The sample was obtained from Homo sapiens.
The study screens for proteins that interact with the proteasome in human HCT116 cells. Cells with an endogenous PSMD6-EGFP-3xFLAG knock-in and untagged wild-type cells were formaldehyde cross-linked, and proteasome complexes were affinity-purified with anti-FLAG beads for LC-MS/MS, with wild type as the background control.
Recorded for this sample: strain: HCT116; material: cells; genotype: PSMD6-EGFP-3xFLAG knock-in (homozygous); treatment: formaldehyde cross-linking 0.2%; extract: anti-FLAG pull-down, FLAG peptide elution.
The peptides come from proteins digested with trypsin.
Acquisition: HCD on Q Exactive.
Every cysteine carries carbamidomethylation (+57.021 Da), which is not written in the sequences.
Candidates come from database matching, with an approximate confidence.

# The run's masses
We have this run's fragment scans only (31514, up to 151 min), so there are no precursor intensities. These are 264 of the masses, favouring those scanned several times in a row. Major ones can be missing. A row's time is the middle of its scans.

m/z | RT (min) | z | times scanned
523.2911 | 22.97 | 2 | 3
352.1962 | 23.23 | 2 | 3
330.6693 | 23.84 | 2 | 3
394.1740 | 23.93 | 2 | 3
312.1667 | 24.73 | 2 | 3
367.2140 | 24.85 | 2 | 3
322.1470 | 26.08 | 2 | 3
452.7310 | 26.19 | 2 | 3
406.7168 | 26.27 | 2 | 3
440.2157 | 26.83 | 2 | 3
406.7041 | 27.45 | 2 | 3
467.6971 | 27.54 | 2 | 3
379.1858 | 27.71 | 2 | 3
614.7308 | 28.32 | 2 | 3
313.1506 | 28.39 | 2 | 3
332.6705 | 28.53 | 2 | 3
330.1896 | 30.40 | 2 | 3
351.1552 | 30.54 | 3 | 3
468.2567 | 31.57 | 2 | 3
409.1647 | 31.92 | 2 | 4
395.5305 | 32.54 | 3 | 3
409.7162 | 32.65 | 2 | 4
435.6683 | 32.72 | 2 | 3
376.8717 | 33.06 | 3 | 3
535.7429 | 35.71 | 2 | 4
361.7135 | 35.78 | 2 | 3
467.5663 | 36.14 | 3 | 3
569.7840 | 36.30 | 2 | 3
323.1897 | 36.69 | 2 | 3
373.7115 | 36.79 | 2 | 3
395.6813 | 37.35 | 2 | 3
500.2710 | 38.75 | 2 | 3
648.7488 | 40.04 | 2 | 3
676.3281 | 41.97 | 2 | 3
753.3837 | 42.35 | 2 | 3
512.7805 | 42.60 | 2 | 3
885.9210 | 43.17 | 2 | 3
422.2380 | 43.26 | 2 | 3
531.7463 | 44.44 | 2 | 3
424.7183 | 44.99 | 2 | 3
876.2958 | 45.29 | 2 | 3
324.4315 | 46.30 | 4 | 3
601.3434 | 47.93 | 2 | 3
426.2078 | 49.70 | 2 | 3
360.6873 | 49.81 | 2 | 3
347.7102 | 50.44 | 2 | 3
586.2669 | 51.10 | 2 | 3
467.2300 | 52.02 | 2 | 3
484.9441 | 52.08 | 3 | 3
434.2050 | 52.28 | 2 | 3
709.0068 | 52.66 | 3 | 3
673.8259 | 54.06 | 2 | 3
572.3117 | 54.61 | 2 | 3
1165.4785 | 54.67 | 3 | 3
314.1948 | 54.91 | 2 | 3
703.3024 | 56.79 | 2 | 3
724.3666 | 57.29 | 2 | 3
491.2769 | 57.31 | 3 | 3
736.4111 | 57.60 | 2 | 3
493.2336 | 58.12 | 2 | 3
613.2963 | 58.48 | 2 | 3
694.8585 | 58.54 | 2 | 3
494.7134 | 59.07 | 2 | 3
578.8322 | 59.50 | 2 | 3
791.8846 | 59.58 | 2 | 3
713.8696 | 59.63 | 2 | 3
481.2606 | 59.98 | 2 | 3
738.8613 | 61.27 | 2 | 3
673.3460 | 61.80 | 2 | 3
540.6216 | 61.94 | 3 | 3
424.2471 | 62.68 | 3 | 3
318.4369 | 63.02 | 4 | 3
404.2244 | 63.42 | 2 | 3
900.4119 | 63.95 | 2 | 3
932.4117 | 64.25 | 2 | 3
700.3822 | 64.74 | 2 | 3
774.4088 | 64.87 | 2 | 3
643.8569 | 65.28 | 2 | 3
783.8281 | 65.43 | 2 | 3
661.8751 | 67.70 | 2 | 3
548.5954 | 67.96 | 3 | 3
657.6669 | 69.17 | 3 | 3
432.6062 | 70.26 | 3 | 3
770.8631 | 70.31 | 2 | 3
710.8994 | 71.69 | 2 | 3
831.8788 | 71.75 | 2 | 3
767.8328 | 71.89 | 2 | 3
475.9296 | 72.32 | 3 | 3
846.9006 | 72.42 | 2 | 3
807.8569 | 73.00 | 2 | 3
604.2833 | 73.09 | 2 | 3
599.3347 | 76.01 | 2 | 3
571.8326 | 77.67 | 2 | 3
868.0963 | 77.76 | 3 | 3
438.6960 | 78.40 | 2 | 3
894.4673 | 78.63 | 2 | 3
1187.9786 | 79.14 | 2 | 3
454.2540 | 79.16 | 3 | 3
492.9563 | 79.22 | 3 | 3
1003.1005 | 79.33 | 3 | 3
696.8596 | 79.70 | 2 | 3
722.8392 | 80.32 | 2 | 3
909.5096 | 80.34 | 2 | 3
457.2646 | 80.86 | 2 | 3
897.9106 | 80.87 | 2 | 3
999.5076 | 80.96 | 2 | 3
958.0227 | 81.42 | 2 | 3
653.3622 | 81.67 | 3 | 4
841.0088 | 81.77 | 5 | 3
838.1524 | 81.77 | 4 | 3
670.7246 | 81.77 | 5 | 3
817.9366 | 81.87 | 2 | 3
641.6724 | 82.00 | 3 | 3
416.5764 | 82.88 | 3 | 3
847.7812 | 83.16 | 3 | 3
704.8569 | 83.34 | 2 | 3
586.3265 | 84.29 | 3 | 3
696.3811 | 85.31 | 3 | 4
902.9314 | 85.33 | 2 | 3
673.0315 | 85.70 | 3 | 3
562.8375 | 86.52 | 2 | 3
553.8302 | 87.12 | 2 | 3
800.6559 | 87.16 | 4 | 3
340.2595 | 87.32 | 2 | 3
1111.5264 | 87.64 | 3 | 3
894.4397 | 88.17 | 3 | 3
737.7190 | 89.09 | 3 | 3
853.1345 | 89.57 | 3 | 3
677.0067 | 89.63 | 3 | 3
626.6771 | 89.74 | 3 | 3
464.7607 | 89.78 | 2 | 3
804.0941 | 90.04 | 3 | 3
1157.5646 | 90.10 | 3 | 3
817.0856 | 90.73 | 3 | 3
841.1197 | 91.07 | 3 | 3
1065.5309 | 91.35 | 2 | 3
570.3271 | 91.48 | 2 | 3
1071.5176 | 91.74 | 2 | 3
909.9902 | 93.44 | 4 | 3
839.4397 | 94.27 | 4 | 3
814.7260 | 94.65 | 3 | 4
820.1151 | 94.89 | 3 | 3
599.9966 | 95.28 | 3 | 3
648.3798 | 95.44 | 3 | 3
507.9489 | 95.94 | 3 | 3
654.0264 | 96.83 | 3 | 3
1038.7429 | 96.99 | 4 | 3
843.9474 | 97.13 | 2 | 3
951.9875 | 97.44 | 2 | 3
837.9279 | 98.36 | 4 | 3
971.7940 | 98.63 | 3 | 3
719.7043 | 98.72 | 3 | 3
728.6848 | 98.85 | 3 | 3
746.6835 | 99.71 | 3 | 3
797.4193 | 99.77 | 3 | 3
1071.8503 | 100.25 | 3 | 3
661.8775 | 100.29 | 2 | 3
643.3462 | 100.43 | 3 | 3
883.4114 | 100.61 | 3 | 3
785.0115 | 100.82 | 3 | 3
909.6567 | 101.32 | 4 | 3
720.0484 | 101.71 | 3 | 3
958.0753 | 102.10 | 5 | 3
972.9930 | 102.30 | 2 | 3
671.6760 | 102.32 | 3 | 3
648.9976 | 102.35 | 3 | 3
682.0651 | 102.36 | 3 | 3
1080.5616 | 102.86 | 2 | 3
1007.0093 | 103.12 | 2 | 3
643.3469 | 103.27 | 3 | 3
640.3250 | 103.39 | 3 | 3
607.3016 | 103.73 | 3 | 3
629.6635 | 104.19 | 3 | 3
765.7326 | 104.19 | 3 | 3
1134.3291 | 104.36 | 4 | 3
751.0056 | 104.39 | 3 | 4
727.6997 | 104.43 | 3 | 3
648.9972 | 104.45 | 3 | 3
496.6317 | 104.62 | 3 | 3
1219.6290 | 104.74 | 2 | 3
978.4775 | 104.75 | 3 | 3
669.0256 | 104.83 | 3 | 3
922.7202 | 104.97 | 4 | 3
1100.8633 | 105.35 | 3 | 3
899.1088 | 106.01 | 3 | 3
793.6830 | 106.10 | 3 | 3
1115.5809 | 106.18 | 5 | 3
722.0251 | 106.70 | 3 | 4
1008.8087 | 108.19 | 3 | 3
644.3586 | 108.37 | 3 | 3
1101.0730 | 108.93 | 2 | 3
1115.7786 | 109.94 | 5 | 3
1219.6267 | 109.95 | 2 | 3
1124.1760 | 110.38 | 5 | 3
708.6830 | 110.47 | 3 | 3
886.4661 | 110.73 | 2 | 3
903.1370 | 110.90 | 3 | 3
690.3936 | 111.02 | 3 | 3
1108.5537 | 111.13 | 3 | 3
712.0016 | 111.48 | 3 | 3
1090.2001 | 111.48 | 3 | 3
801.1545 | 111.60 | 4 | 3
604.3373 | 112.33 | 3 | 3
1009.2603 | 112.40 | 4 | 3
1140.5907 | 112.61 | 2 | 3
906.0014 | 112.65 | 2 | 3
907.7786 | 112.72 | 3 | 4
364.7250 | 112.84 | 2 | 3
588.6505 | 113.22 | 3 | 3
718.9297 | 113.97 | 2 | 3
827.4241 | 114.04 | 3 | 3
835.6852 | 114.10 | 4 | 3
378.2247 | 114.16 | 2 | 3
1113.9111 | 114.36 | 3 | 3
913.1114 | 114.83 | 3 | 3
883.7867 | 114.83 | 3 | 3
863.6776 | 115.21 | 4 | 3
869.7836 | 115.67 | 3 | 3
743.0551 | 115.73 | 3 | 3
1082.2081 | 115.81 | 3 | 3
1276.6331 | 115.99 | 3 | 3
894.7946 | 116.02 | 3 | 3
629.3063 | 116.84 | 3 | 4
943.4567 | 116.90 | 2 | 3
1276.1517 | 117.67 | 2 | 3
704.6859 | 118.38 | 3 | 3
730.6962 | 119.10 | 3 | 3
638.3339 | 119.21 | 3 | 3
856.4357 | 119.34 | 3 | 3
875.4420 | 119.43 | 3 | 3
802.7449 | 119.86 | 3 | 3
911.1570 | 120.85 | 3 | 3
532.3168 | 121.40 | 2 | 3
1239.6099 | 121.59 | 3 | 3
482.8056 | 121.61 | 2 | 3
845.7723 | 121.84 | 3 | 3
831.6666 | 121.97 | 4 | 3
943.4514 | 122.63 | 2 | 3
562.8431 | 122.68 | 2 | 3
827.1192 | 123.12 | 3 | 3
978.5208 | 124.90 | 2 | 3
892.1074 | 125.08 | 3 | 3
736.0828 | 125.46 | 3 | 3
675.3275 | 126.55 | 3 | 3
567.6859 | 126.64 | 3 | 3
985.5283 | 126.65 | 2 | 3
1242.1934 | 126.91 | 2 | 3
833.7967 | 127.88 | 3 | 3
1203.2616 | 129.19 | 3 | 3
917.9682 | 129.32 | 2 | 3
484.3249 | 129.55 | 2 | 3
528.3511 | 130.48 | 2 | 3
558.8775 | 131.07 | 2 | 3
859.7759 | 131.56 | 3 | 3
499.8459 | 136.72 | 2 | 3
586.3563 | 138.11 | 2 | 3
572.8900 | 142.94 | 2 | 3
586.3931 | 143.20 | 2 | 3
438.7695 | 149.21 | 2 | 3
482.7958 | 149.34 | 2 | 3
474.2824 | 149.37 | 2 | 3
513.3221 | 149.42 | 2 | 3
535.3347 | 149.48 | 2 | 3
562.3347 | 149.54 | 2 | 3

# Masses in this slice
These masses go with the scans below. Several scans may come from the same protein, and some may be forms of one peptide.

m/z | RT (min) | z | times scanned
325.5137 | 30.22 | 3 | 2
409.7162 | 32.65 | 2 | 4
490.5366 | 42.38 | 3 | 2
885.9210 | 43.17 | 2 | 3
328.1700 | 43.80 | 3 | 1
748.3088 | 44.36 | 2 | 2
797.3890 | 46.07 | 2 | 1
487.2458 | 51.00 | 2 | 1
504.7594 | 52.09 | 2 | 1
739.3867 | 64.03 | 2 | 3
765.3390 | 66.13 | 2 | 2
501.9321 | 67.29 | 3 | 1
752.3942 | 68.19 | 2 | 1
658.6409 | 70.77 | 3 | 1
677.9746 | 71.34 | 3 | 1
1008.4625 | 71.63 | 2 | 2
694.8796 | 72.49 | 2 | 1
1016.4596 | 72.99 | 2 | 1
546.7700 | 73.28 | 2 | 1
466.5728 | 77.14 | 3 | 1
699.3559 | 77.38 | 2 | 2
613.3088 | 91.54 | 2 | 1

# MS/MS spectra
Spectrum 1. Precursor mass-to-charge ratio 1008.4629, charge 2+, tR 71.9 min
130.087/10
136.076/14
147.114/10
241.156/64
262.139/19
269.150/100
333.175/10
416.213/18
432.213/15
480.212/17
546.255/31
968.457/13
Putative IDs:
* [Delta:H(2)C(2)]-LEYNYNSHNVYIM[Oxidation]ADK: 40%
From: Green fluorescent protein (GFP, P42212, Aequorea victoria), if the peptide is right
Assignments:
130.087/10 y1-NH3
136.076/14 imm. Y
147.114/10 y1
241.156/64 a2
262.139/19 y2
269.150/100 b2
333.175/10 y3
416.213/18 y4-CH4SO
432.213/15 b3
480.212/17 y4
546.255/31 b4
968.457/13 none

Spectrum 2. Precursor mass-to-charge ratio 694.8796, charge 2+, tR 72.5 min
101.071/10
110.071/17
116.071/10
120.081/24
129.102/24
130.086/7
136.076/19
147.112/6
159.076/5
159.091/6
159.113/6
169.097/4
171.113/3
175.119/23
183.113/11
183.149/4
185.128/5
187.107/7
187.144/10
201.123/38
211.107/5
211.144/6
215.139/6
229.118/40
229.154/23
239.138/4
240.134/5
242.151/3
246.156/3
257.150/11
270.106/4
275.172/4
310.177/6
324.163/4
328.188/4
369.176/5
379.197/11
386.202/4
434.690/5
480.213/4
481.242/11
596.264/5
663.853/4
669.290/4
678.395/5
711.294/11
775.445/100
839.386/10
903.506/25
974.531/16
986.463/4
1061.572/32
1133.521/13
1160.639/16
Putative IDs:
* EVVSAQPATFLAR: 99%
From: Progranulin (GRN, P28799)
Assignments:
101.071/10 imm. Q
110.071/17 none
116.071/10 none
120.081/24 imm. F
129.102/24 none
130.086/7 none
136.076/19 none
147.112/6 none
159.076/5 internal-SA
159.091/6 none
159.113/6 internal-VS-CO
169.097/4 internal-PA
171.113/3 none
175.119/23 y1
183.113/11 none
183.149/4 none
185.128/5 internal-LA
187.107/7 internal-VS
187.144/10 none
201.123/38 a2
211.107/5 b2-H2O
211.144/6 none
215.139/6 none
229.118/40 b2
229.154/23 none
239.138/4 none
240.134/5 none
242.151/3 none
246.156/3 y2
257.150/11 none
270.106/4 none
275.172/4 none
310.177/6 b3-H2O
324.163/4 none
328.188/4 b3
369.176/5 none
379.197/11 none
386.202/4 internal-VSAQ
434.690/5 none
480.213/4 none
481.242/11 none
596.264/5 none
663.853/4 none
669.290/4 none
678.395/5 y6
711.294/11 none
775.445/100 y7
839.386/10 none
903.506/25 y8
974.531/16 none
986.463/4 none
1061.572/32 y10
1133.521/13 none
1160.639/16 y11

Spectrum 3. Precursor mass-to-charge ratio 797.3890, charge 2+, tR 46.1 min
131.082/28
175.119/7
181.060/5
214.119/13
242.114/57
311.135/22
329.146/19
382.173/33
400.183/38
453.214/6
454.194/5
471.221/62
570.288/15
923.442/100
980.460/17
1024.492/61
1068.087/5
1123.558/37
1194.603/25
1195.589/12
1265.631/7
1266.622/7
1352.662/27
Putative IDs:
* [Delta:H(2)C(2)]-SQSAAVTPSSTTSSTR: 35%
From: Proteasomal ubiquitin receptor ADRM1 (ADRM1, Q16186), if the peptide is right
Assignments:
131.082/28 none
175.119/7 y1
181.060/5 none
214.119/13 a2
242.114/57 b2
311.135/22 b3-H2O
329.146/19 b3
382.173/33 b4-H2O
400.183/38 b4
453.214/6 b5-H2O
454.194/5 b5-NH3
471.221/62 b5
570.288/15 b6
923.442/100 y9
980.460/17 none
1024.492/61 y10
1068.087/5 none
1123.558/37 y11
1194.603/25 y12
1195.589/12 none
1265.631/7 y13
1266.622/7 none
1352.662/27 y14

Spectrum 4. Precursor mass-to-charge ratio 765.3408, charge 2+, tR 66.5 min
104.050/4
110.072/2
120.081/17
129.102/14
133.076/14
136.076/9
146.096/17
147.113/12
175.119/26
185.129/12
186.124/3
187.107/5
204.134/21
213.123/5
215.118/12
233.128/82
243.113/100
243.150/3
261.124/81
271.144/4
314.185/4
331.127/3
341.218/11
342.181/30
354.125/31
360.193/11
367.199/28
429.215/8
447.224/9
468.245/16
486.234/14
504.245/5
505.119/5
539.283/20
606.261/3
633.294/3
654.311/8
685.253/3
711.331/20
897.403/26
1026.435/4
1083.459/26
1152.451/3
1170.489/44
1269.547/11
Putative IDs:
* [Delta:H(2)C(2)]-FSVSGEGEGDATYGK: 80%
From: Green fluorescent protein (GFP, P42212, Aequorea victoria), if the peptide is right
Assignments:
104.050/4 none
110.072/2 none
120.081/17 imm. F
129.102/14 y1-H2O
133.076/14 none
136.076/9 imm. Y
146.096/17 a1
147.113/12 y1
175.119/26 none
185.129/12 none
186.124/3 y2-H2O
187.107/5 y2-NH3
204.134/21 y2
213.123/5 none
215.118/12 none
233.128/82 a2
243.113/100 b2-H2O
243.150/3 none
261.124/81 b2
271.144/4 none
314.185/4 none
331.127/3 internal-SGEG
341.218/11 none
342.181/30 b3-H2O
354.125/31 none
360.193/11 b3
367.199/28 y3
429.215/8 b4-H2O
447.224/9 b4
468.245/16 y4
486.234/14 b5-H2O
504.245/5 b5
505.119/5 none
539.283/20 y5
606.261/3 none
633.294/3 b6
654.311/8 y6
685.253/3 none
711.331/20 y7
897.403/26 y9
1026.435/4 y10
1083.459/26 y11
1152.451/3 none
1170.489/44 y12
1269.547/11 none

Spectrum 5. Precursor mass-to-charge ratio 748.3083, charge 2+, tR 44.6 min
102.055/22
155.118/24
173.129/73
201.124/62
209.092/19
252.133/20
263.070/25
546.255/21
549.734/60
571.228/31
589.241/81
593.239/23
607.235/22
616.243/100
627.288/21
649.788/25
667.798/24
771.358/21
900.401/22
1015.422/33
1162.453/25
Putative IDs:
* [Delta:H(2)C(2)]-DKKDEEEDM[Oxidation]SLD: 30%
From: Proteasomal ubiquitin receptor ADRM1 (ADRM1, Q16186), if the peptide is right
Assignments:
102.055/22 imm. E
155.118/24 none
173.129/73 none
201.124/62 none
209.092/19 none
252.133/20 b2-H2O
263.070/25 none
546.255/21 none
549.734/60 none
571.228/31 none
589.241/81 none
593.239/23 none
607.235/22 none
616.243/100 b10-H2O++
627.288/21 none
649.788/25 none
667.798/24 none
771.358/21 b6
900.401/22 b7
1015.422/33 b8
1162.453/25 b9

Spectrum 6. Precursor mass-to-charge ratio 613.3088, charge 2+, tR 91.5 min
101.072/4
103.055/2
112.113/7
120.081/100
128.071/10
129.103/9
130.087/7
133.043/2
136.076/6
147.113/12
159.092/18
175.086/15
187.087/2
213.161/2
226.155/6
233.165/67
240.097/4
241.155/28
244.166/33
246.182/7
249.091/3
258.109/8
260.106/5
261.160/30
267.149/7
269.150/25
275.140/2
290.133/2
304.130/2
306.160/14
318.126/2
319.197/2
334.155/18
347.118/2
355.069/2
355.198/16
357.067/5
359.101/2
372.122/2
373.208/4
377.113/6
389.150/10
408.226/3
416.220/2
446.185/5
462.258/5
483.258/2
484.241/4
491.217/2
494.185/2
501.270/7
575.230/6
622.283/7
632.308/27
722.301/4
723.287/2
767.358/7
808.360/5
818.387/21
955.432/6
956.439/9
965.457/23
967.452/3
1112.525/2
Putative IDs:
* LFFWMQEPK: 99%
From: Proteasomal ubiquitin receptor ADRM1 (ADRM1, Q16186)
Assignments:
101.072/4 imm. Q
103.055/2 none
112.113/7 none
120.081/100 imm. F
128.071/10 none
129.103/9 y1-H2O
130.087/7 y1-NH3
133.043/2 none
136.076/6 none
147.113/12 y1
159.092/18 imm. W
175.086/15 none
187.087/2 none
213.161/2 none
226.155/6 y2-H2O
233.165/67 a2
240.097/4 internal-QE-H2O
241.155/28 none
244.166/33 y2
246.182/7 none
249.091/3 none
258.109/8 internal-QE
260.106/5 internal-MQ
261.160/30 b2
267.149/7 none
269.150/25 none
275.140/2 none
290.133/2 internal-WM-CO
304.130/2 none
306.160/14 internal-FW-CO
318.126/2 internal-WM
319.197/2 none
334.155/18 internal-FW
347.118/2 none
355.069/2 none
355.198/16 y3-H2O
357.067/5 none
359.101/2 none
372.122/2 none
373.208/4 y3
377.113/6 none
389.150/10 internal-MQE
408.226/3 b3
416.220/2 none
446.185/5 internal-WMQ
462.258/5 none
483.258/2 y4-H2O
484.241/4 y4-NH3
491.217/2 none
494.185/2 none
501.270/7 y4
575.230/6 internal-WMQE
622.283/7 none
632.308/27 y5
722.301/4 none
723.287/2 none
767.358/7 none
808.360/5 none
818.387/21 y6
955.432/6 none
956.439/9 none
965.457/23 y7
967.452/3 none
1112.525/2 y8

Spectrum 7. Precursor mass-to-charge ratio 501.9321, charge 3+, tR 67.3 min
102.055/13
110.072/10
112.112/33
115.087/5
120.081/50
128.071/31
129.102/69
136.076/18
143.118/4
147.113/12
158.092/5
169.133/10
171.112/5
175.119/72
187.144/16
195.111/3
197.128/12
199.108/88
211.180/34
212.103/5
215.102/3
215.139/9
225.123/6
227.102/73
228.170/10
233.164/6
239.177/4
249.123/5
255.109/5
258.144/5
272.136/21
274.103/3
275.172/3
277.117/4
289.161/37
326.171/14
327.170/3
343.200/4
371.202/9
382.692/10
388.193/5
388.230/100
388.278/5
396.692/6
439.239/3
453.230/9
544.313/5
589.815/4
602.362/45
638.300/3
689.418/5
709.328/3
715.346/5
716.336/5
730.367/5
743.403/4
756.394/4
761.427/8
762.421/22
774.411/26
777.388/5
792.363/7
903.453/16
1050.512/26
Putative IDs:
* [Delta:H(2)C(2)]-AEVKFEGDTLVNR: 90%
From: Green fluorescent protein (GFP, P42212, Aequorea victoria)
Assignments:
102.055/13 imm. E
110.072/10 none
112.112/33 none
115.087/5 none
120.081/50 imm. F
128.071/31 none
129.102/69 none
136.076/18 none
143.118/4 none
147.113/12 none
158.092/5 y1-NH3
169.133/10 none
171.112/5 none
175.119/72 y1
187.144/16 internal-TL-CO
195.111/3 none
197.128/12 internal-TL-H2O
199.108/88 a2
211.180/34 none
212.103/5 none
215.102/3 none
215.139/9 internal-TL
225.123/6 none
227.102/73 b2
228.170/10 internal-VK
233.164/6 none
239.177/4 none
249.123/5 internal-FE-CO
255.109/5 none
258.144/5 none
272.136/21 y2-NH3
274.103/3 internal-GDT
275.172/3 none
277.117/4 internal-FE
289.161/37 y2
326.171/14 b3
327.170/3 none
343.200/4 none
371.202/9 y3-NH3
382.692/10 none
388.193/5 none
388.230/100 y3
388.278/5 none
396.692/6 none
439.239/3 none
453.230/9 none
544.313/5 none
589.815/4 y10++
602.362/45 y5
638.300/3 none
689.418/5 none
709.328/3 none
715.346/5 none
716.336/5 none
730.367/5 none
743.403/4 none
756.394/4 y7-H2O
761.427/8 none
762.421/22 none
774.411/26 y7
777.388/5 none
792.363/7 none
903.453/16 y8
1050.512/26 y9

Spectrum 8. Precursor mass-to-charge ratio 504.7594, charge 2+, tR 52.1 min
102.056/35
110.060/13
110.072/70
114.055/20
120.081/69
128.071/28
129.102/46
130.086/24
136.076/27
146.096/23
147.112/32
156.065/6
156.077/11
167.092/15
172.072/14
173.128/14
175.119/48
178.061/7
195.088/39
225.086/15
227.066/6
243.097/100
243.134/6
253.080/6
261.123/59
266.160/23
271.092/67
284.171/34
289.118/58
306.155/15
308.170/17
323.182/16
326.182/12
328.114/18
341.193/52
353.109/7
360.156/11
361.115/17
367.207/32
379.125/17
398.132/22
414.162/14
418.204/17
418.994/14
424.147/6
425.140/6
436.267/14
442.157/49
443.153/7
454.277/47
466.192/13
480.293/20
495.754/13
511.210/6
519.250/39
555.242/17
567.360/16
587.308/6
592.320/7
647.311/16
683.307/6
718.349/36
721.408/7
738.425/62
Putative IDs:
* [Delta:H(2)C(2)]-EDGNILGHK: 90%
From: Green fluorescent protein (GFP, P42212, Aequorea victoria)
Assignments:
102.056/35 imm. E
110.060/13 none
110.072/70 imm. H
114.055/20 none
120.081/69 none
128.071/28 a1
129.102/46 y1-H2O
130.086/24 y1-NH3
136.076/27 none
146.096/23 none
147.112/32 y1
156.065/6 b1
156.077/11 none
167.092/15 internal-GH-CO
172.072/14 internal-GN
173.128/14 none
175.119/48 none
178.061/7 none
195.088/39 internal-GH
225.086/15 none
227.066/6 none
243.097/100 a2
243.134/6 none
253.080/6 b2-H2O
261.123/59 none
266.160/23 y2-H2O
271.092/67 b2
284.171/34 y2
289.118/58 none
306.155/15 none
308.170/17 internal-LGH
323.182/16 y3-H2O
326.182/12 none
328.114/18 b3
341.193/52 y3
353.109/7 none
360.156/11 none
361.115/17 none
367.207/32 none
379.125/17 none
398.132/22 none
414.162/14 a4
418.204/17 none
418.994/14 none
424.147/6 b4-H2O
425.140/6 none
436.267/14 y4-H2O
442.157/49 b4
443.153/7 none
454.277/47 y4
466.192/13 none
480.293/20 none
495.754/13 precursor-H2O++
511.210/6 none
519.250/39 none
555.242/17 b5
567.360/16 y5
587.308/6 none
592.320/7 none
647.311/16 none
683.307/6 none
718.349/36 none
721.408/7 none
738.425/62 y7

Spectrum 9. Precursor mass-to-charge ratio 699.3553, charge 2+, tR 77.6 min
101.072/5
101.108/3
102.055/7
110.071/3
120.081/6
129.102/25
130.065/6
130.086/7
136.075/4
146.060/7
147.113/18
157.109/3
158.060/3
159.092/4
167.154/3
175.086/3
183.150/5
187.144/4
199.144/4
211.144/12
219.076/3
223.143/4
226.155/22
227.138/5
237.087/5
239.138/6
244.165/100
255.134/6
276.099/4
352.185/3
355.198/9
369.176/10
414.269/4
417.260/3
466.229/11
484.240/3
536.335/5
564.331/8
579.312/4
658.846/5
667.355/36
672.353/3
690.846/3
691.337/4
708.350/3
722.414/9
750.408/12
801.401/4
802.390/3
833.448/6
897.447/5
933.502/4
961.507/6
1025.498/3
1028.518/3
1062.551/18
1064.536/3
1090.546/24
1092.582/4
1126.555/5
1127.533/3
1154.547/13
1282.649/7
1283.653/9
Putative IDs:
* RLFFWM[Oxidation]QEPK: 99%
From: Proteasomal ubiquitin receptor ADRM1 (ADRM1, Q16186)
Assignments:
101.072/5 imm. Q
101.108/3 imm. K
102.055/7 imm. E
110.071/3 none
120.081/6 imm. F
129.102/25 y1-H2O
130.065/6 none
130.086/7 y1-NH3
136.075/4 none
146.060/7 none
147.113/18 y1
157.109/3 none
158.060/3 none
159.092/4 imm. W
167.154/3 none
175.086/3 none
183.150/5 none
187.144/4 none
199.144/4 none
211.144/12 none
219.076/3 none
223.143/4 none
226.155/22 y2-H2O
227.138/5 y2-NH3
237.087/5 none
239.138/6 none
244.165/100 y2
255.134/6 none
276.099/4 none
352.185/3 none
355.198/9 y3-H2O
369.176/10 none
414.269/4 none
417.260/3 b3
466.229/11 none
484.240/3 y4-NH3
536.335/5 a4
564.331/8 b4
579.312/4 none
658.846/5 none
667.355/36 precursor-CH4SO++
672.353/3 none
690.846/3 precursor-NH3++
691.337/4 none
708.350/3 none
722.414/9 a5
750.408/12 b5
801.401/4 none
802.390/3 none
833.448/6 b6-CH4SO
897.447/5 b6
933.502/4 none
961.507/6 b7-CH4SO
1025.498/3 b7
1028.518/3 none
1062.551/18 none
1064.536/3 none
1090.546/24 b8-CH4SO
1092.582/4 none
1126.555/5 a8
1127.533/3 none
1154.547/13 b8
1282.649/7 none
1283.653/9 none

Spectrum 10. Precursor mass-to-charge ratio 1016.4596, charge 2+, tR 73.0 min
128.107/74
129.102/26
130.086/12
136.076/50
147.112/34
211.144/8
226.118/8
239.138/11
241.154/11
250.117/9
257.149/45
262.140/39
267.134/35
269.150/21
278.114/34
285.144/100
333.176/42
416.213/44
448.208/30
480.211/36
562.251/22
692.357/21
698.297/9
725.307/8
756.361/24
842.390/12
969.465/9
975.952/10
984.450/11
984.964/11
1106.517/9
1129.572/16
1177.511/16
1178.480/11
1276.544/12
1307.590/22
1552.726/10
Putative IDs:
* [Acetyl]-LEYNYNSHNVYIM[Oxidation]ADK: 85%
From: Green fluorescent protein (GFP, P42212, Aequorea victoria)
Assignments:
128.107/74 a1
129.102/26 y1-H2O
130.086/12 y1-NH3
136.076/50 imm. Y
147.112/34 y1
211.144/8 none
226.118/8 none
239.138/11 none
241.154/11 none
250.117/9 internal-YN-CO
257.149/45 a2
262.140/39 y2
267.134/35 b2-H2O
269.150/21 none
278.114/34 internal-YN
285.144/100 b2
333.176/42 y3
416.213/44 y4-CH4SO
448.208/30 b3
480.211/36 y4
562.251/22 b4
692.357/21 y6-CH4SO
698.297/9 none
725.307/8 b5
756.361/24 y6
842.390/12 none
969.465/9 y8
975.952/10 none
984.450/11 none
984.964/11 none
1106.517/9 y9
1129.572/16 none
1177.511/16 b9
1178.480/11 none
1276.544/12 b10
1307.590/22 y11
1552.726/10 b12

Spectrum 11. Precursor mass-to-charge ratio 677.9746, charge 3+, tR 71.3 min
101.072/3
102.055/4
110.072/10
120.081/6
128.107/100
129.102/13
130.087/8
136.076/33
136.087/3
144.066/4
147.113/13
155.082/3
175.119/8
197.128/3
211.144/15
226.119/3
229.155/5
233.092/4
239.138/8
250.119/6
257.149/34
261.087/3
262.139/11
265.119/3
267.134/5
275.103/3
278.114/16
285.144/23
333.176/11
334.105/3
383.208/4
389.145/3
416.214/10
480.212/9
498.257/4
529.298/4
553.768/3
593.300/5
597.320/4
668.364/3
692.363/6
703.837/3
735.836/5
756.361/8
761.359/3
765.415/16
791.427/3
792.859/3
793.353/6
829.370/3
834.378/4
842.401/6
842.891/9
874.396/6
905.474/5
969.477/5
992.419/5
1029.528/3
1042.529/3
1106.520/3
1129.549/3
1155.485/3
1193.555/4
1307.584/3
Same neutral mass as scan 10, at another charge, but 2 min earlier. Shared peaks include scan 10's b2, y1, y2, y3, y4, y6, y8 and y9.
Putative IDs:
* [Acetyl]-LEYNYNSHNVYIM[Oxidation]ADK: 85%
From: Green fluorescent protein (GFP, P42212, Aequorea victoria)
Assignments:
101.072/3 none
102.055/4 imm. E
110.072/10 imm. H
120.081/6 none
128.107/100 a1
129.102/13 y1-H2O
130.087/8 y1-NH3
136.076/33 imm. Y
136.087/3 none
144.066/4 none
147.113/13 y1
155.082/3 none
175.119/8 none
197.128/3 none
211.144/15 none
226.119/3 none
229.155/5 none
233.092/4 none
239.138/8 none
250.119/6 internal-YN-CO
257.149/34 a2
261.087/3 none
262.139/11 y2
265.119/3 none
267.134/5 b2-H2O
275.103/3 none
278.114/16 internal-YN
285.144/23 b2
333.176/11 y3
334.105/3 internal-M[Oxidation]AD
383.208/4 none
389.145/3 none
416.214/10 y4-CH4SO
480.212/9 y4
498.257/4 none
529.298/4 y5-CH4SO
553.768/3 y9++
593.300/5 y5
597.320/4 none
668.364/3 none
692.363/6 y6-CH4SO
703.837/3 y12-CH4SO++
735.836/5 y12++
756.361/8 y6
761.359/3 none
765.415/16 none
791.427/3 y7-CH4SO
792.859/3 y13++
793.353/6 none
829.370/3 none
834.378/4 none
842.401/6 none
842.891/9 none
874.396/6 y14++
905.474/5 y8-CH4SO
969.477/5 y8
992.419/5 none
1029.528/3 none
1042.529/3 y9-CH4SO
1106.520/3 y9
1129.549/3 none
1155.485/3 none
1193.555/4 y10
1307.584/3 none

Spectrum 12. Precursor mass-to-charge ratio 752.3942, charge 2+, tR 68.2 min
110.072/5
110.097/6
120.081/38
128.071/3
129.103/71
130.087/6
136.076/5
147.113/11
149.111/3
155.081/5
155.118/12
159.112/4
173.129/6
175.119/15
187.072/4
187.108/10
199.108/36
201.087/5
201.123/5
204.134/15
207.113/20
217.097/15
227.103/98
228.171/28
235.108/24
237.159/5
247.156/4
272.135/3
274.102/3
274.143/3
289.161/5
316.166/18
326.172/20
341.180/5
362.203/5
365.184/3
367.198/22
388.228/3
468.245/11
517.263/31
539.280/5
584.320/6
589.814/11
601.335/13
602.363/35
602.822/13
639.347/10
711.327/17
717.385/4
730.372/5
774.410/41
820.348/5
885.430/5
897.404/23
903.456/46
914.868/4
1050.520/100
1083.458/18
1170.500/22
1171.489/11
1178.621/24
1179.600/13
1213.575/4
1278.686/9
The same neutral mass as scan 7, in a different charge state. The peaks in common include that scan's y1, y2, y3, y5, y7, y8, y9 and y10++.
Putative IDs:
* [Delta:H(2)C(2)]-AEVKFEGDTLVNR: 85%
From: Green fluorescent protein (GFP, P42212, Aequorea victoria)
Assignments:
110.072/5 none
110.097/6 none
120.081/38 imm. F
128.071/3 none
129.103/71 none
130.087/6 none
136.076/5 none
147.113/11 none
149.111/3 none
155.081/5 none
155.118/12 none
159.112/4 none
173.129/6 none
175.119/15 y1
187.072/4 internal-EG
187.108/10 none
199.108/36 a2
201.087/5 none
201.123/5 none
204.134/15 none
207.113/20 none
217.097/15 none
227.103/98 b2
228.171/28 internal-VK
235.108/24 none
237.159/5 none
247.156/4 none
272.135/3 y2-NH3
274.102/3 internal-GDT
274.143/3 none
289.161/5 y2
316.166/18 none
326.172/20 b3
341.180/5 none
362.203/5 none
365.184/3 none
367.198/22 none
388.228/3 y3
468.245/11 none
517.263/31 none
539.280/5 none
584.320/6 none
589.814/11 y10++
601.335/13 b5
602.363/35 y5
602.822/13 none
639.347/10 y11++
711.327/17 none
717.385/4 y6
730.372/5 b6
774.410/41 y7
820.348/5 none
885.430/5 none
897.404/23 none
903.456/46 y8
914.868/4 none
1050.520/100 y9
1083.458/18 none
1170.500/22 none
1171.489/11 none
1178.621/24 y10
1179.600/13 none
1213.575/4 none
1278.686/9 none

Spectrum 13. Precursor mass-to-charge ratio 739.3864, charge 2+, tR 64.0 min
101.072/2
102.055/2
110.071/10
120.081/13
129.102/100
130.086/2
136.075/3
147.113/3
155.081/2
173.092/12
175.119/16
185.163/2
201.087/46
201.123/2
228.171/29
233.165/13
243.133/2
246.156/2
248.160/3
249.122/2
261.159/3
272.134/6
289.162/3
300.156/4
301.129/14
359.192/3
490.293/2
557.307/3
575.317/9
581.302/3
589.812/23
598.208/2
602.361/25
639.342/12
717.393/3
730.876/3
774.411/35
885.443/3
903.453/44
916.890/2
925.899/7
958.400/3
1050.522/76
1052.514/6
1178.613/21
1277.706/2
Relative to scan 12, this peptide measures about 26.02 Da lighter. Shared peaks include scan 12's y5, y6, y7, y8, y9, y10, y10++ and y11++. Moved by the same mass: scan 12's b2 to 201.087, b3 to 300.156, b5 to 575.317.
Putative IDs:
* AEVKFEGDTLVNR: 99%
From: Green fluorescent protein (GFP, P42212, Aequorea victoria)
Assignments:
101.072/2 none
102.055/2 imm. E
110.071/10 none
120.081/13 imm. F
129.102/100 none
130.086/2 none
136.075/3 none
147.113/3 none
155.081/2 none
173.092/12 a2
175.119/16 y1
185.163/2 none
201.087/46 b2
201.123/2 none
228.171/29 internal-VK
233.165/13 none
243.133/2 none
246.156/2 none
248.160/3 none
249.122/2 none
261.159/3 none
272.134/6 y2-NH3
289.162/3 y2
300.156/4 b3
301.129/14 none
359.192/3 none
490.293/2 none
557.307/3 b5-H2O
575.317/9 b5
581.302/3 y10-NH3++
589.812/23 y10++
598.208/2 none
602.361/25 y5
639.342/12 y11++
717.393/3 y6
730.876/3 precursor-NH3++
774.411/35 y7
885.443/3 y8-H2O
903.453/44 y8
916.890/2 none
925.899/7 none
958.400/3 none
1050.522/76 y9
1052.514/6 none
1178.613/21 y10
1277.706/2 none

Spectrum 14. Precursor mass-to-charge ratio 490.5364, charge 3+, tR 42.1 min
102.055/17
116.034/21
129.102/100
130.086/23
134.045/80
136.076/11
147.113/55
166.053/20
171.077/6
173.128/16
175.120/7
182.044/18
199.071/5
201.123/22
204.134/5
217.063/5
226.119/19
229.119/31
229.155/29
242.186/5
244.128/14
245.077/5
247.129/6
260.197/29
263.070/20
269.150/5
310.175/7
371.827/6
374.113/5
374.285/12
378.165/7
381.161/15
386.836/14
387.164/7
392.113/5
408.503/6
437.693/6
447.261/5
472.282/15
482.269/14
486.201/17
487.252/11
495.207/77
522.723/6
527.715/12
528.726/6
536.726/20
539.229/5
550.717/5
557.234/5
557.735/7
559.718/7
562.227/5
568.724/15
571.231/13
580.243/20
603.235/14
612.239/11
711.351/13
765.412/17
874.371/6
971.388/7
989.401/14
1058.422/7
Putative IDs:
* DKKDEEEDM[Oxidation]SLD: 98%
From: Proteasomal ubiquitin receptor ADRM1 (ADRM1, Q16186)
Assignments:
102.055/17 imm. E
116.034/21 y1-H2O
129.102/100 none
130.086/23 none
134.045/80 y1
136.076/11 none
147.113/55 none
166.053/20 none
171.077/6 none
173.128/16 none
175.120/7 none
182.044/18 none
199.071/5 none
201.123/22 none
204.134/5 none
217.063/5 none
226.119/19 b2-H2O
229.119/31 y2-H2O
229.155/29 none
242.186/5 none
244.128/14 b2
245.077/5 none
247.129/6 y2
260.197/29 none
263.070/20 none
269.150/5 none
310.175/7 none
371.827/6 none
374.113/5 none
374.285/12 none
378.165/7 none
381.161/15 none
386.836/14 none
387.164/7 none
392.113/5 internal-EDM[Oxidation]
408.503/6 none
437.693/6 b7++
447.261/5 none
472.282/15 none
482.269/14 none
486.201/17 b8-H2O++
487.252/11 b4
495.207/77 b8++
522.723/6 none
527.715/12 none
528.726/6 none
536.726/20 none
539.229/5 none
550.717/5 none
557.234/5 none
557.735/7 none
559.718/7 b9-H2O++
562.227/5 none
568.724/15 b9++
571.231/13 none
580.243/20 none
603.235/14 b10-H2O++
612.239/11 b10++
711.351/13 none
765.412/17 none
874.371/6 b7
971.388/7 b8-H2O
989.401/14 b8
1058.422/7 none

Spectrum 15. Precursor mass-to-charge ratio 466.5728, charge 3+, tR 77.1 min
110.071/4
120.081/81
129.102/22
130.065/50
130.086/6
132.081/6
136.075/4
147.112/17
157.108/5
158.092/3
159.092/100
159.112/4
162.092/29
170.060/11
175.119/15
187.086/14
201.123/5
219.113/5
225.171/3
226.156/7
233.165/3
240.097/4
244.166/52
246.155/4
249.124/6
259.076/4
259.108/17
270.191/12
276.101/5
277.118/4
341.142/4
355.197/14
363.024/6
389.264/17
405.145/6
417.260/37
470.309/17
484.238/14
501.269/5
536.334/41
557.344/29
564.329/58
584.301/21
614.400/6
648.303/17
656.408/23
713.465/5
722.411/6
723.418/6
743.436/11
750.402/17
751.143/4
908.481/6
The same neutral mass as scan 9, at another charge. Shared peaks include scan 9's b3, b4, b5, y1 and y2.
Putative IDs:
* RLFFWM[Oxidation]QEPK: 99%
From: Proteasomal ubiquitin receptor ADRM1 (ADRM1, Q16186)
Assignments:
110.071/4 none
120.081/81 imm. F
129.102/22 y1-H2O
130.065/50 none
130.086/6 y1-NH3
132.081/6 none
136.075/4 none
147.112/17 y1
157.108/5 none
158.092/3 none
159.092/100 imm. W
159.112/4 none
162.092/29 none
170.060/11 none
175.119/15 none
187.086/14 none
201.123/5 none
219.113/5 none
225.171/3 none
226.156/7 y2-H2O
233.165/3 none
240.097/4 none
244.166/52 y2
246.155/4 none
249.124/6 none
259.076/4 none
259.108/17 none
270.191/12 b2
276.101/5 internal-M[Oxidation]Q
277.118/4 none
341.142/4 none
355.197/14 y3-H2O
363.024/6 none
389.264/17 a3
405.145/6 internal-M[Oxidation]QE
417.260/37 b3
470.309/17 none
484.238/14 y4-NH3
501.269/5 y4
536.334/41 a4
557.344/29 none
564.329/58 b4
584.301/21 y5-CH4SO
614.400/6 none
648.303/17 y5
656.408/23 none
713.465/5 none
722.411/6 a5
723.418/6 none
743.436/11 none
750.402/17 b5
751.143/4 none
908.481/6 none

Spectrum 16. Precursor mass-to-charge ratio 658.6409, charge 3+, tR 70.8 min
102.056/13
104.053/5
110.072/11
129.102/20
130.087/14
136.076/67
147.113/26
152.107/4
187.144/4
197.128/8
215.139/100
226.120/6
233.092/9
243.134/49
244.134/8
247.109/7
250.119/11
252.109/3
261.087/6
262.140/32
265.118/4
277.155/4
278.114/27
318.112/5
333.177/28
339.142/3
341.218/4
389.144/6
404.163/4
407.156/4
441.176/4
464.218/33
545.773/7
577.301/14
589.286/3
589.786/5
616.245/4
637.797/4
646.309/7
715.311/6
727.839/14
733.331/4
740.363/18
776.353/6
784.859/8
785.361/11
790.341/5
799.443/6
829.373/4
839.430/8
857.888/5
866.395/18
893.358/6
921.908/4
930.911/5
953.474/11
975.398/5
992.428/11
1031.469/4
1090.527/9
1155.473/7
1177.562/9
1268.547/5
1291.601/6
Relative to scan 11, the neutral mass is about 58.00 Da lighter. Shared peaks include scan 11's y1, y2 and y3.
Putative IDs:
* LEYNYNSHNVYIMADK: 99%
From: Green fluorescent protein (GFP, P42212, Aequorea victoria)
Assignments:
102.056/13 imm. E
104.053/5 imm. M
110.072/11 imm. H
129.102/20 y1-H2O
130.087/14 y1-NH3
136.076/67 imm. Y
147.113/26 y1
152.107/4 none
187.144/4 none
197.128/8 none
215.139/100 a2
226.120/6 none
233.092/9 none
243.134/49 b2
244.134/8 none
247.109/7 none
250.119/11 internal-YN-CO
252.109/3 internal-HN
261.087/6 none
262.140/32 y2
265.118/4 none
277.155/4 internal-YI
278.114/27 internal-YN
318.112/5 internal-MAD
333.177/28 y3
339.142/3 internal-NSH
341.218/4 none
389.144/6 internal-EYN-H2O
404.163/4 none
407.156/4 internal-EYN
441.176/4 internal-YNY
464.218/33 y4
545.773/7 y9++
577.301/14 y5
589.286/3 y10++
589.786/5 none
616.245/4 none
637.797/4 y11-NH3++
646.309/7 y11++
715.311/6 none
727.839/14 y12++
733.331/4 none
740.363/18 y6
776.353/6 y13-NH3++
784.859/8 y13++
785.361/11 y13++ 13C
790.341/5 none
799.443/6 none
829.373/4 none
839.430/8 y7
857.888/5 y14-NH3++
866.395/18 y14++
893.358/6 none
921.908/4 y15-H2O++
930.911/5 y15++
953.474/11 y8
975.398/5 none
992.428/11 none
1031.469/4 none
1090.527/9 y9
1155.473/7 none
1177.562/9 y10
1268.547/5 none
1291.601/6 y11

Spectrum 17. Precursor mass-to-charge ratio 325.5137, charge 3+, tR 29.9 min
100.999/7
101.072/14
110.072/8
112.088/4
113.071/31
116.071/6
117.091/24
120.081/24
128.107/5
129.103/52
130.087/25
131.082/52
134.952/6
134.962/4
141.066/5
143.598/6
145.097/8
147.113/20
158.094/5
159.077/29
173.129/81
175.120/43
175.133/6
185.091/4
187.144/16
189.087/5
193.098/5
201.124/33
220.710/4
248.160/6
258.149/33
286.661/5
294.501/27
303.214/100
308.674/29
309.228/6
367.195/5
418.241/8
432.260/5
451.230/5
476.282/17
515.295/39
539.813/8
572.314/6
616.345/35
Putative IDs:
* GTTVTPDKR: 99%
From: Proteasomal ubiquitin receptor ADRM1 (ADRM1, Q16186)
Assignments:
100.999/7 none
101.072/14 none
110.072/8 none
112.088/4 imm. R-NH3
113.071/31 none
116.071/6 none
117.091/24 none
120.081/24 none
128.107/5 none
129.103/52 none
130.087/25 none
131.082/52 a2
134.952/6 none
134.962/4 none
141.066/5 b2-H2O
143.598/6 y2-NH3++
145.097/8 none
147.113/20 none
158.094/5 y1-NH3
159.077/29 b2
173.129/81 internal-TV-CO
175.120/43 y1
175.133/6 none
185.091/4 none
187.144/16 none
189.087/5 none
193.098/5 none
201.124/33 internal-TV
220.710/4 none
248.160/6 none
258.149/33 y4++
286.661/5 none
294.501/27 none
303.214/100 y2
308.674/29 y5++
309.228/6 none
367.195/5 none
418.241/8 y3
432.260/5 none
451.230/5 none
476.282/17 none
515.295/39 y4
539.813/8 none
572.314/6 none
616.345/35 y5

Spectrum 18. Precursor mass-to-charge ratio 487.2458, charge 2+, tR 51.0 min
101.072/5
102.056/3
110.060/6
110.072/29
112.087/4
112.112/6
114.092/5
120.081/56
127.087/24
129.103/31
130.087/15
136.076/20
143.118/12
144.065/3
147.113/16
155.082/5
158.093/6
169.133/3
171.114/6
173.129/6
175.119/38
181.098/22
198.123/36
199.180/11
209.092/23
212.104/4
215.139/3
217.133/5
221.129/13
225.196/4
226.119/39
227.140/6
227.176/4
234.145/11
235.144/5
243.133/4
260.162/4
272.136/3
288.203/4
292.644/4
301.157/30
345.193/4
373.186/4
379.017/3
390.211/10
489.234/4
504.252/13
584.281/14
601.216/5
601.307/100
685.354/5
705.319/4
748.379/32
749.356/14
Putative IDs:
* [Delta:H(2)C(2)]-QAFPNTNR: 90%
From: Elongation factor 1-gamma (EEF1G, P26641)
Assignments:
101.072/5 imm. Q
102.056/3 none
110.060/6 none
110.072/29 none
112.087/4 imm. R-NH3
112.112/6 none
114.092/5 none
120.081/56 imm. F
127.087/24 a1
129.103/31 none
130.087/15 none
136.076/20 none
143.118/12 none
144.065/3 none
147.113/16 none
155.082/5 b1
158.093/6 y1-NH3
169.133/3 none
171.114/6 none
173.129/6 none
175.119/38 y1
181.098/22 none
198.123/36 a2
199.180/11 none
209.092/23 b2-NH3
212.104/4 internal-PN
215.139/3 none
217.133/5 none
221.129/13 none
225.196/4 none
226.119/39 b2
227.140/6 none
227.176/4 none
234.145/11 none
235.144/5 none
243.133/4 none
260.162/4 none
272.136/3 y2-NH3
288.203/4 none
292.644/4 y5-NH3++
301.157/30 y5++
345.193/4 a3
373.186/4 b3
379.017/3 none
390.211/10 y3
489.234/4 none
504.252/13 y4
584.281/14 b5
601.216/5 none
601.307/100 y5
685.354/5 none
705.319/4 none
748.379/32 y6
749.356/14 none

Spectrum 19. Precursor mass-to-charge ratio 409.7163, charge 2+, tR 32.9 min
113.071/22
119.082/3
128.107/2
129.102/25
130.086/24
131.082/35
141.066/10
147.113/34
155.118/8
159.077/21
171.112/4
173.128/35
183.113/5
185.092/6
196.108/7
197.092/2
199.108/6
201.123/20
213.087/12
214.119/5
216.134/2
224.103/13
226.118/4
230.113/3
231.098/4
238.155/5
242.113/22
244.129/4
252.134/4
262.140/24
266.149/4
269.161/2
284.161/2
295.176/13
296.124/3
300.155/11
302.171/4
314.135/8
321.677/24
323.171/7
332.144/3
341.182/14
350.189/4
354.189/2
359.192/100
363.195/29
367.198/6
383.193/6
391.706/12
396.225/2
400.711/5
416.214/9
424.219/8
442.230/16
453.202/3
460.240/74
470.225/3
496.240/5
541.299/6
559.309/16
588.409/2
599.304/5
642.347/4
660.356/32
Compared with scan 17, this peptide measures about 156.10 Da lighter. Recurring here: that scan's b2. Shifted by that mass: scan 17's y2 to 147.113 (y1 here), y3 to 262.140 (y2 here).
Putative IDs:
* GTTVTPDK: 99%
From: Proteasomal ubiquitin receptor ADRM1 (ADRM1, Q16186)
Assignments:
113.071/22 none
119.082/3 none
128.107/2 none
129.102/25 y1-H2O
130.086/24 y1-NH3
131.082/35 a2
141.066/10 b2-H2O
147.113/34 y1
155.118/8 none
159.077/21 b2
171.112/4 internal-TP-CO
173.128/35 internal-TV-CO
183.113/5 internal-TV-H2O
185.092/6 internal-PD-CO
196.108/7 none
197.092/2 none
199.108/6 internal-TP
201.123/20 internal-TV
213.087/12 internal-PD
214.119/5 none
216.134/2 none
224.103/13 none
226.118/4 none
230.113/3 none
231.098/4 none
238.155/5 none
242.113/22 b3-H2O
244.129/4 y2-H2O
252.134/4 none
262.140/24 y2
266.149/4 none
269.161/2 none
284.161/2 internal-TTV-H2O
295.176/13 none
296.124/3 internal-TPD-H2O
300.155/11 none
302.171/4 internal-TTV
314.135/8 internal-TPD
321.677/24 y6-H2O++
323.171/7 none
332.144/3 none
341.182/14 b4-H2O
350.189/4 none
354.189/2 none
359.192/100 b4
363.195/29 none
367.198/6 none
383.193/6 none
391.706/12 none
396.225/2 none
400.711/5 precursor-H2O++
416.214/9 none
424.219/8 none
442.230/16 b5-H2O
453.202/3 none
460.240/74 b5
470.225/3 none
496.240/5 none
541.299/6 y5-H2O
559.309/16 y5
588.409/2 none
599.304/5 none
642.347/4 y6-H2O
660.356/32 y6

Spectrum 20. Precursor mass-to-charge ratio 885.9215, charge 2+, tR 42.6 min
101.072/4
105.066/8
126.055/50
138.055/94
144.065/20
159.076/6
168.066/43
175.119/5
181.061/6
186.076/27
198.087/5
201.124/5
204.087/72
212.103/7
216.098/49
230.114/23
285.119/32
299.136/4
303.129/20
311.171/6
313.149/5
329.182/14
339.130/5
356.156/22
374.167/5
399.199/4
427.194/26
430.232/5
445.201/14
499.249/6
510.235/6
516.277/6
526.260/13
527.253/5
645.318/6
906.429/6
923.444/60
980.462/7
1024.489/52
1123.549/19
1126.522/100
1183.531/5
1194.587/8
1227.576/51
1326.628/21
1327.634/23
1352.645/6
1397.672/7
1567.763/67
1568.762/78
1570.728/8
Putative IDs:
* SQSAAVTPSSTTSSTR and O-linked sugar of composition HexNAc1 (+203.079 Da), position not fixed by the fragments: 90%
From: Proteasomal ubiquitin receptor ADRM1 (ADRM1, Q16186)
Assignments:
101.072/4 imm. Q
105.066/8 none
126.055/50 none
138.055/94 oxonium HexNAc fragment
144.065/20 oxonium HexNAc fragment
159.076/6 internal-SA
168.066/43 oxonium HexNAc-2H2O
175.119/5 y1
181.061/6 none
186.076/27 oxonium HexNAc-H2O
198.087/5 b2-H2O
201.124/5 internal-VT
204.087/72 oxonium HexNAc
212.103/7 internal-SAA-H2O
216.098/49 b2
230.114/23 internal-SAA
285.119/32 b3-H2O
299.136/4 none
303.129/20 b3
311.171/6 none
313.149/5 none
329.182/14 internal-SAAV
339.130/5 none
356.156/22 b4-H2O
374.167/5 b4
399.199/4 none
427.194/26 b5-H2O
430.232/5 none
445.201/14 b5
499.249/6 none
510.235/6 none
516.277/6 none
526.260/13 b6-H2O
527.253/5 b6-NH3
645.318/6 b7
906.429/6 y9-NH3
923.444/60 y9
980.462/7 none
1024.489/52 y10
1123.549/19 y11
1126.522/100 none
1183.531/5 none
1194.587/8 y12
1227.576/51 none
1326.628/21 none
1327.634/23 none
1352.645/6 y14
1397.672/7 none
1567.763/67 Y0
1568.762/78 Y0 13C
1570.728/8 none

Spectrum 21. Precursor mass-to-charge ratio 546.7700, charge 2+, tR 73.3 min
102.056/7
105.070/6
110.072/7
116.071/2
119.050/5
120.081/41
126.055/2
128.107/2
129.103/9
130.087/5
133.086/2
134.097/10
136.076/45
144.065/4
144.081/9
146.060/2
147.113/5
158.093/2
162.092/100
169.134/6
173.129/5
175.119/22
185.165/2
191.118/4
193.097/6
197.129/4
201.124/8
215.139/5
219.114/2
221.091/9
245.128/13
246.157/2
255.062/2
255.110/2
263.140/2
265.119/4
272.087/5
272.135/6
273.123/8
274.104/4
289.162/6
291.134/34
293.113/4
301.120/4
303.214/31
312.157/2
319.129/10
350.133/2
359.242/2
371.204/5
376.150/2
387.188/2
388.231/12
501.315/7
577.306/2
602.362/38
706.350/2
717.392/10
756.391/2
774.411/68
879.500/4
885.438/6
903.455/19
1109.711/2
Against scan 13, the neutral mass is about 385.23 Da lighter. The peaks in common include scan 13's y1, y2, y5, y6, y7 and y8.
Putative IDs:
* [Acetyl]-FEGDTLVNR: 85%
From: Green fluorescent protein (GFP, P42212, Aequorea victoria)
Assignments:
102.056/7 imm. E
105.070/6 none
110.072/7 none
116.071/2 none
119.050/5 none
120.081/41 imm. F
126.055/2 none
128.107/2 none
129.103/9 none
130.087/5 none
133.086/2 none
134.097/10 none
136.076/45 none
144.065/4 none
144.081/9 none
146.060/2 none
147.113/5 none
158.093/2 y1-NH3
162.092/100 a1
169.134/6 none
173.129/5 none
175.119/22 y1
185.165/2 none
191.118/4 none
193.097/6 none
197.129/4 internal-TL-H2O
201.124/8 none
215.139/5 internal-TL
219.114/2 none
221.091/9 none
245.128/13 none
246.157/2 none
255.062/2 none
255.110/2 none
263.140/2 none
265.119/4 none
272.087/5 none
272.135/6 y2-NH3
273.123/8 none
274.104/4 internal-GDT
289.162/6 y2
291.134/34 a2
293.113/4 none
301.120/4 b2-H2O
303.214/31 none
312.157/2 none
319.129/10 b2
350.133/2 none
359.242/2 none
371.204/5 y3-NH3
376.150/2 b3
387.188/2 internal-GDTL
388.231/12 y3
501.315/7 y4
577.306/2 none
602.362/38 y5
706.350/2 none
717.392/10 y6
756.391/2 none
774.411/68 y7
879.500/4 none
885.438/6 y8-H2O
903.455/19 y8
1109.711/2 none

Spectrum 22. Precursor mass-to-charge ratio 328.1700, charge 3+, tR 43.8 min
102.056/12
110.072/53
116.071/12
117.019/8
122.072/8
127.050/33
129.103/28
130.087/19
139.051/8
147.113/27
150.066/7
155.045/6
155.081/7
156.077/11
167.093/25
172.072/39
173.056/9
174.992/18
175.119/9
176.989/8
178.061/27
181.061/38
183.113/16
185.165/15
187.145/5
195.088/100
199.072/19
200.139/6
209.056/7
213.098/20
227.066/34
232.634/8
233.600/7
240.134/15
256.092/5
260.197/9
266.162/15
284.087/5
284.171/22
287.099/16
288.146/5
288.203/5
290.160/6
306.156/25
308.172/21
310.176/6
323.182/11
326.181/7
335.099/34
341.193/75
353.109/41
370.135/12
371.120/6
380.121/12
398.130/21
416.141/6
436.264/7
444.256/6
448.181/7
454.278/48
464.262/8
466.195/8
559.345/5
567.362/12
Relative to scan 8, this peptide measures about 26.02 Da lighter. Shared peaks include scan 8's y1, y2, y3, y4 and y5. Shifted by that mass: scan 8's b4 to 416.141.
Putative IDs:
* EDGNILGHK: 99%
From: Green fluorescent protein (GFP, P42212, Aequorea victoria)
Assignments:
102.056/12 a1
110.072/53 imm. H
116.071/12 none
117.019/8 none
122.072/8 none
127.050/33 none
129.103/28 y1-H2O
130.087/19 y1-NH3
139.051/8 none
147.113/27 y1
150.066/7 none
155.045/6 none
155.081/7 none
156.077/11 none
167.093/25 none
172.072/39 none
173.056/9 none
174.992/18 none
175.119/9 none
176.989/8 none
178.061/27 none
181.061/38 none
183.113/16 none
185.165/15 none
187.145/5 none
195.088/100 none
199.072/19 none
200.139/6 none
209.056/7 none
213.098/20 none
227.066/34 b2-H2O
232.634/8 none
233.600/7 none
240.134/15 none
256.092/5 none
260.197/9 none
266.162/15 y2-H2O
284.087/5 b3-H2O
284.171/22 y2
287.099/16 internal-DGN
288.146/5 none
288.203/5 none
290.160/6 none
306.156/25 none
308.172/21 internal-LGH
310.176/6 none
323.182/11 y3-H2O
326.181/7 none
335.099/34 none
341.193/75 y3
353.109/41 none
370.135/12 none
371.120/6 none
380.121/12 none
398.130/21 b4-H2O
416.141/6 b4
436.264/7 y4-H2O
444.256/6 none
448.181/7 none
454.278/48 y4
464.262/8 none
466.195/8 none
559.345/5 none
567.362/12 y5

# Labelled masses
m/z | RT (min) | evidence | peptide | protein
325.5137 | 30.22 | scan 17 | GTTVTPDKR | ADRM1
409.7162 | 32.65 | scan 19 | GTTVTPDK | ADRM1
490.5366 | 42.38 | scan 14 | DKKDEEEDM[Oxidation]SLD | ADRM1
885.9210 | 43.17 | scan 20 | SQSAAVTPSSTTSSTR with O-linked sugar of composition HexNAc1 (+203.079 Da); the site is not settled | ADRM1
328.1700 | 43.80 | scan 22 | EDGNILGHK | GFP
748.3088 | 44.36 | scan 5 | [Delta:H(2)C(2)]-DKKDEEEDM[Oxidation]SLD (only a guess) | ADRM1, if the peptide is right
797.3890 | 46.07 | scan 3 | [Delta:H(2)C(2)]-SQSAAVTPSSTTSSTR (only a guess) | ADRM1, if the peptide is right
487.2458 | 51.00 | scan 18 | [Delta:H(2)C(2)]-QAFPNTNR | EEF1G
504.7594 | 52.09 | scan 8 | [Delta:H(2)C(2)]-EDGNILGHK | GFP
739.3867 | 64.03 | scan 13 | AEVKFEGDTLVNR | GFP
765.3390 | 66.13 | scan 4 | [Delta:H(2)C(2)]-FSVSGEGEGDATYGK (uncertain) | GFP, if the peptide is right
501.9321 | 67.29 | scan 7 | [Delta:H(2)C(2)]-AEVKFEGDTLVNR | GFP
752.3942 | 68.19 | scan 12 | [Delta:H(2)C(2)]-AEVKFEGDTLVNR | GFP
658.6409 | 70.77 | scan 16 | LEYNYNSHNVYIMADK | GFP
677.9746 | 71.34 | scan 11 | [Acetyl]-LEYNYNSHNVYIM[Oxidation]ADK | GFP
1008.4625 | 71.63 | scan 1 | [Delta:H(2)C(2)]-LEYNYNSHNVYIM[Oxidation]ADK (only a guess) | GFP, if the peptide is right
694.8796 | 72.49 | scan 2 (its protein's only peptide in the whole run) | EVVSAQPATFLAR | GRN (rests on one peptide)
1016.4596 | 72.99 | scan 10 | [Acetyl]-LEYNYNSHNVYIM[Oxidation]ADK | GFP
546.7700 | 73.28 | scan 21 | [Acetyl]-FEGDTLVNR | GFP
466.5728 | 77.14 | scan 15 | RLFFWM[Oxidation]QEPK | ADRM1
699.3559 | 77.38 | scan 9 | RLFFWM[Oxidation]QEPK | ADRM1
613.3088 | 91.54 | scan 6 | LFFWMQEPK | ADRM1

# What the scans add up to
- Scans 6, 9, 14, 15, 17, 19 and 20: 6 peptides of Proteasomal ubiquitin receptor ADRM1 (ADRM1, Q16186). These scans cover residues 35-43, 104-113, 211-226 and 396-407 of its 407 residues. Scans 3 and 5 may belong here too.
- Scans 7, 8, 10, 11, 12, 13, 16, 21 and 22: 4 peptides of Green fluorescent protein (GFP, P42212, Aequorea victoria). These scans cover residues 110-122 and 132-156 of its 238 residues. Scans 1 and 4 may belong here too.